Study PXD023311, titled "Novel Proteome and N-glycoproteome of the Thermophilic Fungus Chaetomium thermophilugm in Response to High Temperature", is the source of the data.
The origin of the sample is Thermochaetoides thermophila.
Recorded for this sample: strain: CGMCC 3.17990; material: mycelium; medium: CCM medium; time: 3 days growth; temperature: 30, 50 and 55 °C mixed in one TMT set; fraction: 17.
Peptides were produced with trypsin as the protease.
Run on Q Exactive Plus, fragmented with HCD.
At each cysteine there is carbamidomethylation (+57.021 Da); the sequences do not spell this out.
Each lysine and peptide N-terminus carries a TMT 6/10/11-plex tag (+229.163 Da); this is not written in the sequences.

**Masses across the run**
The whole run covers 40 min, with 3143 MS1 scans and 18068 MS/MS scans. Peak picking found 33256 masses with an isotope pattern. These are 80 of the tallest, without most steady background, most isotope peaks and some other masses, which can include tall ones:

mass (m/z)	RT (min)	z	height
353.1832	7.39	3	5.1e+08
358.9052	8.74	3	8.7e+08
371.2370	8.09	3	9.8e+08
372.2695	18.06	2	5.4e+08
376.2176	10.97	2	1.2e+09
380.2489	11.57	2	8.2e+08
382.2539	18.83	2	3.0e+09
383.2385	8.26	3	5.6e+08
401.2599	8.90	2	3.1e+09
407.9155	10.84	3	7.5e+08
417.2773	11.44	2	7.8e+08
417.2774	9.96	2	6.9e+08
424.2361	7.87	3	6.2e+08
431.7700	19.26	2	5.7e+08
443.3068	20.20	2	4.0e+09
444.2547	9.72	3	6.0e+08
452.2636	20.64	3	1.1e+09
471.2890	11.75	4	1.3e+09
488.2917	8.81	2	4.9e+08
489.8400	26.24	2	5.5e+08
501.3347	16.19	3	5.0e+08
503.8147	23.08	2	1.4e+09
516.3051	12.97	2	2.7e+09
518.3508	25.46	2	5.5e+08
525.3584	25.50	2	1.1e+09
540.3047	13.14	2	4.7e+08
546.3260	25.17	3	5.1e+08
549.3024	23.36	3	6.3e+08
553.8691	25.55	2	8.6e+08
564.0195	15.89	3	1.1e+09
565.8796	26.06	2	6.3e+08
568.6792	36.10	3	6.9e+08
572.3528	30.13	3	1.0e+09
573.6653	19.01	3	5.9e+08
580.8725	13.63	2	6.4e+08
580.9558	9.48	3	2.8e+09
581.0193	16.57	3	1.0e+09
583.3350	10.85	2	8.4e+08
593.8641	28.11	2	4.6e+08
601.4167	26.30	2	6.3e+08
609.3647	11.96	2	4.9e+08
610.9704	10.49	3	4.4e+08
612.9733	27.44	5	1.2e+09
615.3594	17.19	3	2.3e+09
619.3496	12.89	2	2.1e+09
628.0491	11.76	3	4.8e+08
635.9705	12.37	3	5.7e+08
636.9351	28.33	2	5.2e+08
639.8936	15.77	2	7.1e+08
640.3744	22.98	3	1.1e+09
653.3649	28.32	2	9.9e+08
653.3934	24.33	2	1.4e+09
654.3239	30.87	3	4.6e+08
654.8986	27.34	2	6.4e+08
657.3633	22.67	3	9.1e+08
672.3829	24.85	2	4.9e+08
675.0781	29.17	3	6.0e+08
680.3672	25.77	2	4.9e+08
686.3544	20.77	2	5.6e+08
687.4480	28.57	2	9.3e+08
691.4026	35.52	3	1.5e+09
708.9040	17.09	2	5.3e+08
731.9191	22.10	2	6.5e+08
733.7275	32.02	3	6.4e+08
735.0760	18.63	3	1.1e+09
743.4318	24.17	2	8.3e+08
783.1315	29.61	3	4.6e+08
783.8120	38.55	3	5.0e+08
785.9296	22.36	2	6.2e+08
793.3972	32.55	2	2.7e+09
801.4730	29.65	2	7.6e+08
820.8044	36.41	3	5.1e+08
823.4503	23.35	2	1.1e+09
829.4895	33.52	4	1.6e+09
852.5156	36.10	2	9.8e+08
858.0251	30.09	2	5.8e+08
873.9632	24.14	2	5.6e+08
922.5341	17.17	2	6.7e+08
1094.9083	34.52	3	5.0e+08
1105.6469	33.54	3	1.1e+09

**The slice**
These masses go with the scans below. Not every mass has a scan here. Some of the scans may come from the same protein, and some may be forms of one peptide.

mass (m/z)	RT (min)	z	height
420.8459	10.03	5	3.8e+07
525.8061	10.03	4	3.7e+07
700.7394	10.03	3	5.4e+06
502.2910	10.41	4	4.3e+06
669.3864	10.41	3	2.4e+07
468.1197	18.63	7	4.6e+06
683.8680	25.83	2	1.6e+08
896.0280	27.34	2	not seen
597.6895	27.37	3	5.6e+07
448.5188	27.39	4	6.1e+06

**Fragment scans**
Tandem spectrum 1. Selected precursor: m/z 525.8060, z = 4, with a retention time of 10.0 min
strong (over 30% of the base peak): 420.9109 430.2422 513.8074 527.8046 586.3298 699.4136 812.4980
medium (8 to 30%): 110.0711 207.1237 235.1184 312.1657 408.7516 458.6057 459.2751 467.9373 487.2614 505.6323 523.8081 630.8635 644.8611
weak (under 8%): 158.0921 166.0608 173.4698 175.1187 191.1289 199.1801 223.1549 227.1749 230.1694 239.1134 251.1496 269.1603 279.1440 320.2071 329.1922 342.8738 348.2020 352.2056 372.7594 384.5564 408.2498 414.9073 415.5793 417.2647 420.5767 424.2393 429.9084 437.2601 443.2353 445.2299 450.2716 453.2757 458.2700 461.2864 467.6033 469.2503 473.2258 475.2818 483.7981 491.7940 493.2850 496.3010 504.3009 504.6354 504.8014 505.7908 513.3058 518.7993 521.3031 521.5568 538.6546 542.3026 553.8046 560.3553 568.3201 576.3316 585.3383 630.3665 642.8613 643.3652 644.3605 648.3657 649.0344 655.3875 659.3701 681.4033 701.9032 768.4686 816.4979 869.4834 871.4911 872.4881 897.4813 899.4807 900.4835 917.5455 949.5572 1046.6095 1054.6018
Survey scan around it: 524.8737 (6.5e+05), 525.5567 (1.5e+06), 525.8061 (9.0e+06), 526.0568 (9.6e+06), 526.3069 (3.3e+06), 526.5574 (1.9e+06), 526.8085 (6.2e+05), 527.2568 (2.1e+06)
Leading candidate: NKDTHPHIIVGTPGR
Assignment confidence: very high, 99%
From: ATP-dependent RNA helicase SUB2 (CTHT_0012740, G0S189, Chaetomium thermophilum)
Peak labels:
* 110.0711 = H immonium
* 158.0921 = y1-NH3
* 175.1187 = y1
* 199.1801 = int(II-CO)
* 207.1237 = int(HP-CO)
* 223.1549 = int(HI-CO)
* 227.1749 = int(II)
* 230.1694 = intact tag
* 235.1184 = int(HP)
* 239.1134 = int(TH)
* 251.1496 = int(HI)
* 312.1657 = y3-NH3
* 329.1922 = y3
* 348.2020 = int(PHI)
* 352.2056 = b5^3+
* 384.5564 = b6^3+
* 408.7516 = b3^2+
* 430.2422 = y4
* 450.2716 = b4-H2O^2+
* 459.2751 = b4^2+
* 461.2864 = int(PHII)
* 467.9373 = b8^3+
* 469.2503 = y5-H2O
* 473.2258 = int(THPH)
* 475.2818 = y9^2+
* 487.2614 = y5
* 505.6323 = b9^3+
* 518.7993 = b5-H2O^2+
* 521.3031 = prec-H2O^4+
* 521.5568 = prec-H2O^4+ 13C
* 523.8081 = y10^2+
* 527.8046 = b5^2+
* 538.6546 = b10^3+
* 560.3553 = int(PHIIV)
* 568.3201 = y6-H2O
* 576.3316 = b6^2+
* 586.3298 = y6
* 642.8613 = y12^2+
* 643.3652 = y12^2+ 13C
* 644.8611 = b7^2+
* 681.4033 = y7-H2O
* 699.4136 = y7
* 812.4980 = y8
* 816.4979 = b3
* 917.5455 = b4
* 949.5572 = y9
* 1046.6095 = y10
* 1054.6018 = b5

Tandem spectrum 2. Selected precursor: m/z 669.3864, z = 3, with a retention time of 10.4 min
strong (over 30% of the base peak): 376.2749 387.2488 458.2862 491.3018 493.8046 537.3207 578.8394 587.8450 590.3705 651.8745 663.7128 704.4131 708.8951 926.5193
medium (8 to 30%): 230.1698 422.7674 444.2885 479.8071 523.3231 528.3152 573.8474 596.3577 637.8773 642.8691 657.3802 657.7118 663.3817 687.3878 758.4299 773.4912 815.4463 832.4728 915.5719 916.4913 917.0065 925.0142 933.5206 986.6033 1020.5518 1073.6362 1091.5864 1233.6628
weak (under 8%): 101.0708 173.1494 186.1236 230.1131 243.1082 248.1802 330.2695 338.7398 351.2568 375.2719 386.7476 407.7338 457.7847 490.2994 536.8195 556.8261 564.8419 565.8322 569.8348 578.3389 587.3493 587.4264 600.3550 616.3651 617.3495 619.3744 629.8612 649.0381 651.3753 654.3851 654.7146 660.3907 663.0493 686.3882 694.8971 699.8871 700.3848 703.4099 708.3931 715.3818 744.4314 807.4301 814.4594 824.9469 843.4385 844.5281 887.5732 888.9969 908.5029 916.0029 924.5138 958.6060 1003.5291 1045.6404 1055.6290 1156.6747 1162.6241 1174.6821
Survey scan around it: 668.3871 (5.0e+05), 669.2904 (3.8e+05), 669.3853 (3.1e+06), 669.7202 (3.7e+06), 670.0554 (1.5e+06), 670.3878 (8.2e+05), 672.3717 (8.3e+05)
Leading candidate: KADAAASTQNVDK
Assignment confidence: very high, 99%
From: ATP-dependent RNA helicase SUB2 (CTHT_0012740, G0S189, Chaetomium thermophilum)
Peak labels:
* 101.0708 = Q immonium
* 230.1131 = int(TQ)
* 230.1698 = intact tag
* 243.1082 = int(QN)
* 376.2749 = y1
* 387.2488 = b3^2+
* 407.7338 = y5-H2O^2+
* 422.7674 = b4^2+
* 458.2862 = b5^2+
* 491.3018 = y2
* 493.8046 = b6^2+
* 528.3152 = b7-H2O^2+
* 537.3207 = b7^2+
* 578.8394 = b8-H2O^2+
* 587.4264 = b1
* 587.8450 = b8^2+
* 590.3705 = y3
* 642.8691 = b9-H2O^2+
* 651.8745 = b9^2+
* 663.3817 = prec-H2O^3+
* 663.7128 = prec-NH3^3+
* 687.3878 = y4-NH3
* 699.8871 = b10-H2O^2+
* 700.3848 = b10-NH3^2+
* 704.4131 = y4
* 708.8951 = b10^2+
* 758.4299 = b11^2+
* 773.4912 = b3
* 807.4301 = b12-NH3^2+
* 814.4594 = y5-H2O
* 815.4463 = y5-NH3
* 832.4728 = y5
* 844.5281 = b4
* 887.5732 = a5
* 915.5719 = b5
* 916.4913 = y6-NH3
* 933.5206 = y6
* 958.6060 = a6
* 986.6033 = b6
* 1003.5291 = y7-NH3
* 1020.5518 = y7
* 1045.6404 = a7
* 1055.6290 = b7-H2O
* 1073.6362 = b7
* 1091.5864 = y8
* 1156.6747 = b8-H2O
* 1162.6241 = y9
* 1174.6821 = b8
* 1233.6628 = y10

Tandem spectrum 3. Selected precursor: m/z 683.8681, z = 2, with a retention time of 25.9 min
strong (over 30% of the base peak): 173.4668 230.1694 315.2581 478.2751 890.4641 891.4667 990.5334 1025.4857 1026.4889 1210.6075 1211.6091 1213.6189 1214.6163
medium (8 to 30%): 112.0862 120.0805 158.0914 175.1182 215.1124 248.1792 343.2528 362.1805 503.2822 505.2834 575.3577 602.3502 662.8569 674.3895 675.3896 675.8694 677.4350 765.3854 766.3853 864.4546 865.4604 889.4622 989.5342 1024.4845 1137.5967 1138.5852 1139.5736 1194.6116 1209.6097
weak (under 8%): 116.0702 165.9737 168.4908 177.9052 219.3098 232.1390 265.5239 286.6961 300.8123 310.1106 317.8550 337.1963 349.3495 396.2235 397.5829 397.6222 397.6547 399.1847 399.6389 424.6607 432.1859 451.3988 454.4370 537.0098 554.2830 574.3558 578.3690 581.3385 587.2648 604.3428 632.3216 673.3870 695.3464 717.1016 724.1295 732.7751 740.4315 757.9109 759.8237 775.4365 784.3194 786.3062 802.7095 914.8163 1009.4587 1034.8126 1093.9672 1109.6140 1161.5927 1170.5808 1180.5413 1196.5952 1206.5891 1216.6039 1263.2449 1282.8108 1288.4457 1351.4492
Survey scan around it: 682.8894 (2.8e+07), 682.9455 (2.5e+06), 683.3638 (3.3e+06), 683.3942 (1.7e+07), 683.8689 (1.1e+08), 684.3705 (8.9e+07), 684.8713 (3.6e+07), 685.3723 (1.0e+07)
Leading candidate: ICVATDVFGR
Assignment confidence: very high, 99%
From: ATP-dependent RNA helicase SUB2 (CTHT_0012740, G0S189, Chaetomium thermophilum)
Peak labels:
* 112.0862 = R-NH3 immonium
* 120.0805 = F immonium
* 158.0914 = y1-NH3
* 175.1182 = y1
* 215.1124 = y2-NH3
* 230.1694 = intact tag
* 232.1390 = y2
* 315.2581 = a1
* 343.2528 = b1
* 362.1805 = y3-NH3
* 432.1859 = int(CVAT)
* 478.2751 = y4
* 503.2822 = b2
* 574.3558 = a3
* 602.3502 = b3
* 673.3870 = b4
* 765.3854 = y7
* 864.4546 = y8
* 889.4622 = b6
* 1024.4845 = y9

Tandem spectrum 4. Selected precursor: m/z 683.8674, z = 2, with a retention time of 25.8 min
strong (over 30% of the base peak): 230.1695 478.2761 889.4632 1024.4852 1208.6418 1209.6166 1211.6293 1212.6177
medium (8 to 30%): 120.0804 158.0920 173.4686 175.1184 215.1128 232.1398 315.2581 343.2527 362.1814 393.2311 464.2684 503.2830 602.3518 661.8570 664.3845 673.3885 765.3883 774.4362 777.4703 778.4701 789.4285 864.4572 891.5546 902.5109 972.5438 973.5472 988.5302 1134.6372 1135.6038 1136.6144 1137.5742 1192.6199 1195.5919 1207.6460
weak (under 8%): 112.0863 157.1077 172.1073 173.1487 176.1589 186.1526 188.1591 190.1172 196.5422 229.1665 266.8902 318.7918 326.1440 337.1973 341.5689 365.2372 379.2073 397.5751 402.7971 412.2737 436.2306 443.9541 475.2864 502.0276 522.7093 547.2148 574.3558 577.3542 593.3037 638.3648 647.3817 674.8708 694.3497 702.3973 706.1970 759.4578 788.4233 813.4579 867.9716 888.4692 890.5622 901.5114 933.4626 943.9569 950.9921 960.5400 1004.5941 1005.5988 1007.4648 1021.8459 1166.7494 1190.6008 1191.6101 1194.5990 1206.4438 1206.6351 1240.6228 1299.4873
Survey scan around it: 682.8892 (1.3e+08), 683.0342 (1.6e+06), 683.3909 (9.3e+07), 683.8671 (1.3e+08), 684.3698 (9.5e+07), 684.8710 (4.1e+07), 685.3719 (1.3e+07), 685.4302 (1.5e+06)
The same precursor as scan 3 and at about the same time. Recurring here: scan 3's b4, b6, y1, y2, y4, y7, y8 and y9.
Leading candidate: ICVATDVFGR
Assignment confidence: very high, 99%
From: ATP-dependent RNA helicase SUB2 (CTHT_0012740, G0S189, Chaetomium thermophilum)
Peak labels:
* 112.0863 = R-NH3 immonium
* 120.0804 = F immonium
* 157.1077 = y1-H2O
* 158.0920 = y1-NH3
* 175.1184 = y1
* 215.1128 = y2-NH3
* 230.1695 = intact tag
* 232.1398 = y2
* 315.2581 = a1
* 343.2527 = b1
* 362.1814 = y3-NH3
* 379.2073 = y3
* 475.2864 = a2
* 478.2761 = y4
* 503.2830 = b2
* 574.3558 = a3
* 593.3037 = y5
* 602.3518 = b3
* 673.3885 = b4
* 674.8708 = prec-H2O^2+
* 694.3497 = y6
* 765.3883 = y7
* 774.4362 = b5
* 864.4572 = y8
* 889.4632 = b6
* 960.5400 = a7
* 988.5302 = b7
* 1007.4648 = y9-NH3
* 1024.4852 = y9
* 1135.6038 = b8
* 1136.6144 = b8 13C
* 1192.6199 = b9
Likely also present: YAISLLNEGR/2 at m/z 682.89, with b2 464.2684, b3 577.3542, b4 664.3845, b5 777.4703, y7 788.4233, y8 901.5114, y9 972.5438, b7 1004.5941

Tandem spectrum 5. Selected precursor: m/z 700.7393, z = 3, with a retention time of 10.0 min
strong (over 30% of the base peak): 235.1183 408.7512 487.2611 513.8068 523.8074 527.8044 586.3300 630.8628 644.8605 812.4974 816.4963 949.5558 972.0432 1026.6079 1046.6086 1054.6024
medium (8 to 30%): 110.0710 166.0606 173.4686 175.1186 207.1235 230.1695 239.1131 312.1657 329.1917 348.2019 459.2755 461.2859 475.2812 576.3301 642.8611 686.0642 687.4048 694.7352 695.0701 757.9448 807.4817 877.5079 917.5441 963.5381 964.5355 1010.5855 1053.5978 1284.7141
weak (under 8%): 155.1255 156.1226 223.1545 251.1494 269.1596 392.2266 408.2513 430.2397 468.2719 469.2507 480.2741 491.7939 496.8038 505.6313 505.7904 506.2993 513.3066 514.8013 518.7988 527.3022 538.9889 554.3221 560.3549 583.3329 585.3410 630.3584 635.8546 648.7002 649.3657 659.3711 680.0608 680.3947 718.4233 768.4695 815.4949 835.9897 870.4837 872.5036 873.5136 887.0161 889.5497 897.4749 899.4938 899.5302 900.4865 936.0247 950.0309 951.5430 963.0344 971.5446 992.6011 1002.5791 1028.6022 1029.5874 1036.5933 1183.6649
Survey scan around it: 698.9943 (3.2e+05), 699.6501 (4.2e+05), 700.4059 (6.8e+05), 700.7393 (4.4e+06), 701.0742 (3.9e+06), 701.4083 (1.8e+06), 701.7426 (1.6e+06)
The same neutral mass as scan 1, at another charge and at about the same time. Shared peaks include that scan's y5, y6, y8, y9, y9^2+, y10, y10^2+ and y12^2+.
Leading candidate: NKDTHPHIIVGTPGR
Assignment confidence: very high, 99%
From: ATP-dependent RNA helicase SUB2 (CTHT_0012740, G0S189, Chaetomium thermophilum)
Peak labels:
* 110.0710 = H immonium
* 175.1186 = y1
* 207.1235 = int(HP-CO)
* 223.1545 = int(HI-CO)
* 230.1695 = intact tag
* 235.1183 = int(HP)
* 239.1131 = int(TH)
* 251.1494 = int(HI)
* 312.1657 = y3-NH3
* 329.1917 = y3
* 348.2019 = int(PHI)
* 408.7512 = b3^2+
* 430.2397 = y4
* 459.2755 = b4^2+
* 461.2859 = int(PHII)
* 469.2507 = y5-H2O
* 475.2812 = y9^2+
* 487.2611 = y5
* 514.8013 = y10-H2O^2+
* 518.7988 = b5-H2O^2+
* 523.8074 = y10^2+
* 527.8044 = b5^2+
* 560.3549 = int(PHIIV)
* 576.3301 = b6^2+
* 583.3329 = y11-H2O^2+
* 586.3300 = y6
* 635.8546 = b7-H2O^2+
* 642.8611 = y12^2+
* 644.8605 = b7^2+
* 694.7352 = prec-H2O^3+
* 695.0701 = prec-NH3^3+
* 757.9448 = b9^2+
* 807.4817 = b10^2+
* 812.4974 = y8
* 816.4963 = b3
* 835.9897 = b11^2+
* 870.4837 = y14-NH3^2+
* 877.5079 = b12-H2O^2+
* 889.5497 = a4
* 899.5302 = b4-H2O
* 917.5441 = b4
* 949.5558 = y9
* 1026.6079 = a5
* 1028.6022 = y10-H2O
* 1029.5874 = y10-NH3
* 1036.5933 = b5-H2O
* 1046.6086 = y10
* 1054.6024 = b5
* 1183.6649 = y11
* 1284.7141 = y12

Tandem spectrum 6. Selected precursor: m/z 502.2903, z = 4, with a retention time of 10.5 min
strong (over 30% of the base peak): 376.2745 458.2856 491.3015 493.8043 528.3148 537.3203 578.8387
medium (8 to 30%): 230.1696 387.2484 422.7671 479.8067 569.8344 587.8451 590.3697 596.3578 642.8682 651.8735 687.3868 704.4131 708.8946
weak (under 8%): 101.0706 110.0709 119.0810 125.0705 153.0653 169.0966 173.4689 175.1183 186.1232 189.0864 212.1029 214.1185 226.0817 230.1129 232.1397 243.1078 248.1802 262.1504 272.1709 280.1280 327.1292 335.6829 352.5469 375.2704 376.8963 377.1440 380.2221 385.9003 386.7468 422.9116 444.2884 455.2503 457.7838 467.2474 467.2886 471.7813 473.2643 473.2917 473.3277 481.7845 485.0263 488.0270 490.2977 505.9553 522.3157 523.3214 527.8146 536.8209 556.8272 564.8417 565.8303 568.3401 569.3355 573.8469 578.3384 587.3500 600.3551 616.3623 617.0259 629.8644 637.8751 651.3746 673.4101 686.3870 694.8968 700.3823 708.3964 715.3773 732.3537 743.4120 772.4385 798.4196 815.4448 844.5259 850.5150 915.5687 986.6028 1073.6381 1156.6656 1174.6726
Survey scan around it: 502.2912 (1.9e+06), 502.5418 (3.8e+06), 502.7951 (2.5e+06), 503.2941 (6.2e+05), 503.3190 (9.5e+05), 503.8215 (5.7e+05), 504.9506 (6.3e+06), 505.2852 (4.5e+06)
Same neutral mass as scan 2, at another charge and at about the same time. The peaks in common include that scan's b8, b8^2+, b9^2+, b10^2+, y1, y2, y3 and y4.
Leading candidate: KADAAASTQNVDK
Assignment confidence: very high, 99%
From: ATP-dependent RNA helicase SUB2 (CTHT_0012740, G0S189, Chaetomium thermophilum)
Peak labels:
* 101.0706 = Q immonium
* 186.1232 = int(NV-CO)
* 189.0864 = int(ST)
* 212.1029 = int(TQ-H2O)
* 214.1185 = int(NV)
* 230.1129 = int(TQ)
* 230.1696 = intact tag
* 243.1078 = int(QN)
* 376.2745 = y1
* 387.2484 = b3^2+
* 422.7671 = b4^2+
* 458.2856 = b5^2+
* 473.2917 = y2-H2O
* 491.3015 = y2
* 493.8043 = b6^2+
* 528.3148 = b7-H2O^2+
* 537.3203 = b7^2+
* 578.8387 = b8-H2O^2+
* 587.8451 = b8^2+
* 590.3697 = y3
* 642.8682 = b9-H2O^2+
* 651.8735 = b9^2+
* 687.3868 = y4-NH3
* 700.3823 = b10-NH3^2+
* 704.4131 = y4
* 708.8946 = b10^2+
* 815.4448 = y5-NH3
* 844.5259 = b4
* 915.5687 = b5
* 986.6028 = b6
* 1073.6381 = b7
* 1156.6656 = b8-H2O
* 1174.6726 = b8

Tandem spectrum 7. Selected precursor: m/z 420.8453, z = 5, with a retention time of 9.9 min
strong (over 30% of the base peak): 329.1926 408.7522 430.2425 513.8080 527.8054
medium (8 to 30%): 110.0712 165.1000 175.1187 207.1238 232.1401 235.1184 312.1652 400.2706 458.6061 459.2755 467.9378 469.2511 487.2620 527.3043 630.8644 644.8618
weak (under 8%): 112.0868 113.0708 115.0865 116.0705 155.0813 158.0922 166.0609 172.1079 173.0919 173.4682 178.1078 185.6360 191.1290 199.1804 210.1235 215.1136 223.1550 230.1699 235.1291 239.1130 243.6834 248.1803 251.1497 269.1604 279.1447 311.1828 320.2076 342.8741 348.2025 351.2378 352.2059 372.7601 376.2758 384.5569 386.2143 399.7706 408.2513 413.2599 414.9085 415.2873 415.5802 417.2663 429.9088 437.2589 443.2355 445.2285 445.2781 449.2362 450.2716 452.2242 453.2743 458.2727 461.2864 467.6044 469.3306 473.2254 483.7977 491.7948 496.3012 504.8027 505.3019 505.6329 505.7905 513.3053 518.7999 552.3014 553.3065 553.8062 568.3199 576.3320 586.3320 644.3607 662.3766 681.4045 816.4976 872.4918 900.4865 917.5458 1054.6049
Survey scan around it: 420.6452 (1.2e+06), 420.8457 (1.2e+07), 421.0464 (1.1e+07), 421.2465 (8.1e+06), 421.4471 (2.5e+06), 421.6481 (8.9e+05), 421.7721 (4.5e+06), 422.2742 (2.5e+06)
The same neutral mass as scan 1, at another charge and at about the same time. Recurring here: scan 1's b7^2+, b8^3+, b9^3+, y1, y3, y4, y5 and y6.
Leading candidate: NKDTHPHIIVGTPGR
Assignment confidence: very high, 99%
From: ATP-dependent RNA helicase SUB2 (CTHT_0012740, G0S189, Chaetomium thermophilum)
Peak labels:
* 110.0712 = H immonium
* 112.0868 = R-NH3 immonium
* 155.0813 = int(PG)
* 158.0922 = y1-NH3
* 165.1000 = y3^2+
* 175.1187 = y1
* 207.1238 = int(HP-CO)
* 215.1136 = y2-NH3
* 223.1550 = int(HI-CO)
* 230.1699 = intact tag
* 232.1401 = y2
* 235.1184 = int(HP)
* 235.1291 = y5-H2O^2+
* 239.1130 = int(TH)
* 251.1497 = int(HI)
* 311.1828 = y3-H2O
* 312.1652 = y3-NH3
* 329.1926 = y3
* 348.2025 = int(PHI)
* 351.2378 = b2^2+
* 352.2059 = b5^3+
* 384.5569 = b6^3+
* 408.7522 = b3^2+
* 430.2425 = y4
* 450.2716 = b4-H2O^2+
* 459.2755 = b4^2+
* 461.2864 = int(PHII)
* 467.9378 = b8^3+
* 469.2511 = y5-H2O
* 473.2254 = int(THPH)
* 487.2620 = y5
* 505.6329 = b9^3+
* 518.7999 = b5-H2O^2+
* 527.8054 = b5^2+
* 568.3199 = y6-H2O
* 576.3320 = b6^2+
* 586.3320 = y6
* 644.8618 = b7^2+
* 681.4045 = y7-H2O
* 816.4976 = b3
* 917.5458 = b4
* 1054.6049 = b5

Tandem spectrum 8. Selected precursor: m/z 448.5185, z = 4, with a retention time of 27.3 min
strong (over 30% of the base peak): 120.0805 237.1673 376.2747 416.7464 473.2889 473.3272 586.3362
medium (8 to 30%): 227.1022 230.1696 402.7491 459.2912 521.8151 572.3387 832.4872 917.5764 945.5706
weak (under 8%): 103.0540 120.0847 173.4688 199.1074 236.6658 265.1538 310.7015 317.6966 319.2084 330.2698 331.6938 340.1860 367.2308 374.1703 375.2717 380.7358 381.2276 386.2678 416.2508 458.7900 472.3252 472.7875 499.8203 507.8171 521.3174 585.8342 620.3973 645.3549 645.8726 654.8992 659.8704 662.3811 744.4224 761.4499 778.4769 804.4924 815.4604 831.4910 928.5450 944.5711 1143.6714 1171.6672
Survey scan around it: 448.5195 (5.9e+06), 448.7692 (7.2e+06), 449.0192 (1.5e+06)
Leading candidate: RFEVALPEFPK
Assignment confidence: very high, 99%
From: ATP-dependent RNA helicase SUB2 (CTHT_0012740, G0S189, Chaetomium thermophilum)
Peak labels:
* 120.0805 = F immonium
* 199.1074 = int(PE-CO)
* 227.1022 = int(PE)
* 230.1696 = intact tag
* 237.1673 = y2^2+
* 310.7015 = y3^2+
* 331.6938 = b3^2+
* 340.1860 = int(LPE)
* 374.1703 = int(PEF)
* 376.2747 = y1
* 381.2276 = b4^2+
* 386.2678 = b1
* 416.7464 = b5^2+
* 473.2889 = b6^2+
* 473.3272 = y2
* 521.8151 = b7^2+
* 586.3362 = b8^2+
* 620.3973 = y3
* 645.3549 = b3-NH3
* 659.8704 = b9^2+
* 662.3811 = b3
* 744.4224 = b4-NH3
* 761.4499 = b4
* 804.4924 = a5
* 815.4604 = b5-NH3
* 832.4872 = b5
* 917.5764 = a6
* 928.5450 = b6-NH3
* 945.5706 = b6
* 1143.6714 = a8
* 1171.6672 = b8

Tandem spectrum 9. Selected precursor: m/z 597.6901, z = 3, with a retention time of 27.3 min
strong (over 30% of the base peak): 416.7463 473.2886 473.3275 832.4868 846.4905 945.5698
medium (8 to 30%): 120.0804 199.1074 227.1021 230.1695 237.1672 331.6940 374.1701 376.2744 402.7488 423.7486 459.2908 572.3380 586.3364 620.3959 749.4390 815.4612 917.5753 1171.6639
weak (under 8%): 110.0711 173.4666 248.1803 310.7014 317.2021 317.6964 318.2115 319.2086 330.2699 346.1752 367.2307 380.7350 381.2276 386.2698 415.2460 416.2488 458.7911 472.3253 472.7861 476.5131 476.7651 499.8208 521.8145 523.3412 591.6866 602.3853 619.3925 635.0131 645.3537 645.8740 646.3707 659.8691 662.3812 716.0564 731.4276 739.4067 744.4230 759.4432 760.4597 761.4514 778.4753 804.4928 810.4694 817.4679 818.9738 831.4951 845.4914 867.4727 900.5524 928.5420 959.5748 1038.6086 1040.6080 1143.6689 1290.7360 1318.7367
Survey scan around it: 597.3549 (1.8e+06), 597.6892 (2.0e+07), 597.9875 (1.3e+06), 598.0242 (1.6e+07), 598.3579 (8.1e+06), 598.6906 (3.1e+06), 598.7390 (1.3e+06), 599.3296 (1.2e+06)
The same neutral mass as scan 8, in a different charge state and at about the same time. The peaks in common include that scan's b8, b8^2+, b9^2+, y1, y2, y2^2+, y3 and y3^2+.
Leading candidate: RFEVALPEFPK
Assignment confidence: very high, 99%
From: ATP-dependent RNA helicase SUB2 (CTHT_0012740, G0S189, Chaetomium thermophilum)
Peak labels:
* 120.0804 = F immonium
* 199.1074 = int(PE-CO)
* 227.1021 = int(PE)
* 230.1695 = intact tag
* 237.1672 = y2^2+
* 310.7014 = y3^2+
* 331.6940 = b3^2+
* 374.1701 = int(PEF)
* 376.2744 = y1
* 381.2276 = b4^2+
* 386.2698 = b1
* 416.7463 = b5^2+
* 423.7486 = y5^2+
* 473.2886 = b6^2+
* 473.3275 = y2
* 521.8145 = b7^2+
* 586.3364 = b8^2+
* 591.6866 = prec-H2O^3+
* 602.3853 = y3-H2O
* 620.3959 = y3
* 645.3537 = b3-NH3
* 659.8691 = b9^2+
* 662.3812 = b3
* 731.4276 = y4-H2O
* 744.4230 = b4-NH3
* 749.4390 = y4
* 761.4514 = b4
* 804.4928 = a5
* 815.4612 = b5-NH3
* 832.4868 = b5
* 846.4905 = y5
* 917.5753 = a6
* 928.5420 = b6-NH3
* 945.5698 = b6
* 959.5748 = y6
* 1143.6689 = a8
* 1171.6639 = b8
* 1290.7360 = a9
* 1318.7367 = b9

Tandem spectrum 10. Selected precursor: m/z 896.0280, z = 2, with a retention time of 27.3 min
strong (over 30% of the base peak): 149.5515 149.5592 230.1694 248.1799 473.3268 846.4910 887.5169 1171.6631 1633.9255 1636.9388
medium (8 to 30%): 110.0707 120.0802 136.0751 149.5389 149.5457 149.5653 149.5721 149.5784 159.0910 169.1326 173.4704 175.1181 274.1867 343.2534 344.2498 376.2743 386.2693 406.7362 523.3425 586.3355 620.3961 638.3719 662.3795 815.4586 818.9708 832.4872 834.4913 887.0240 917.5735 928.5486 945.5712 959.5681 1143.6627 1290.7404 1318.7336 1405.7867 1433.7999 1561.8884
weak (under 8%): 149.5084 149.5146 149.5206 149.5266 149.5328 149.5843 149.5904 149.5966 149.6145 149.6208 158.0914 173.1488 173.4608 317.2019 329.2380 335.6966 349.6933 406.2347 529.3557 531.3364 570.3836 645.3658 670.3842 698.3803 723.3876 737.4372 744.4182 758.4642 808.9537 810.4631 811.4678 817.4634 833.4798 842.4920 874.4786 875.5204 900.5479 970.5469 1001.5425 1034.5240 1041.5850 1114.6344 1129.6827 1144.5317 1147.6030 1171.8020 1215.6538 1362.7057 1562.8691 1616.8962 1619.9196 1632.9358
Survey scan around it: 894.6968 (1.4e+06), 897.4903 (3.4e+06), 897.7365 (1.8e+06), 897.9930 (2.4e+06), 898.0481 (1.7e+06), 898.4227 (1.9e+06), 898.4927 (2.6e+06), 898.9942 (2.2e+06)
Same neutral mass as scan 8, in a different charge state and at about the same time. Recurring here: scan 8's b3, b5, b6, b8, b8^2+, y1, y2 and y3.
Leading candidate: RFEVALPEFPK
Assignment confidence: very high, 99%
From: ATP-dependent RNA helicase SUB2 (CTHT_0012740, G0S189, Chaetomium thermophilum)
Peak labels:
* 120.0802 = F immonium
* 230.1694 = intact tag
* 376.2743 = y1
* 386.2693 = b1
* 473.3268 = y2
* 586.3355 = b8^2+
* 620.3961 = y3
* 662.3795 = b3
* 744.4182 = b4-NH3
* 815.4586 = b5-NH3
* 832.4872 = b5
* 846.4910 = y5
* 887.0240 = prec-H2O^2+
* 887.5169 = prec-NH3^2+
* 917.5735 = a6
* 928.5486 = b6-NH3
* 945.5712 = b6
* 959.5681 = y6
* 1129.6827 = y8
* 1143.6627 = a8
* 1171.6631 = b8
* 1290.7404 = a9
* 1318.7336 = b9
* 1405.7867 = y10

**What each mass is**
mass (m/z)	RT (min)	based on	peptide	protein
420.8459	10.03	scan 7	NKDTHPHIIVGTPGR	ATP-dependent RNA helicase SUB2 (G0S189)
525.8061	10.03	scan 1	NKDTHPHIIVGTPGR	ATP-dependent RNA helicase SUB2 (G0S189)
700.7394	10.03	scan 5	NKDTHPHIIVGTPGR	ATP-dependent RNA helicase SUB2 (G0S189)
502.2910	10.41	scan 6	KADAAASTQNVDK	ATP-dependent RNA helicase SUB2 (G0S189)
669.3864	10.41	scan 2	KADAAASTQNVDK	ATP-dependent RNA helicase SUB2 (G0S189)
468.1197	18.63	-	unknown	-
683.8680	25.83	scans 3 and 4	ICVATDVFGR	ATP-dependent RNA helicase SUB2 (G0S189)
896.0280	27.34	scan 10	RFEVALPEFPK	ATP-dependent RNA helicase SUB2 (G0S189)
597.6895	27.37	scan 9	RFEVALPEFPK	ATP-dependent RNA helicase SUB2 (G0S189)
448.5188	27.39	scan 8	RFEVALPEFPK	ATP-dependent RNA helicase SUB2 (G0S189)

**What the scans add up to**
- Scans 1, 2, 3, 4, 5, 6, 7, 8, 9 and 10: 4 peptides of ATP-dependent RNA helicase SUB2 (CTHT_0012740, G0S189, Chaetomium thermophilum). These scans cover residues 28-40, 168-182, 347-356 and 413-423 of its 434 residues.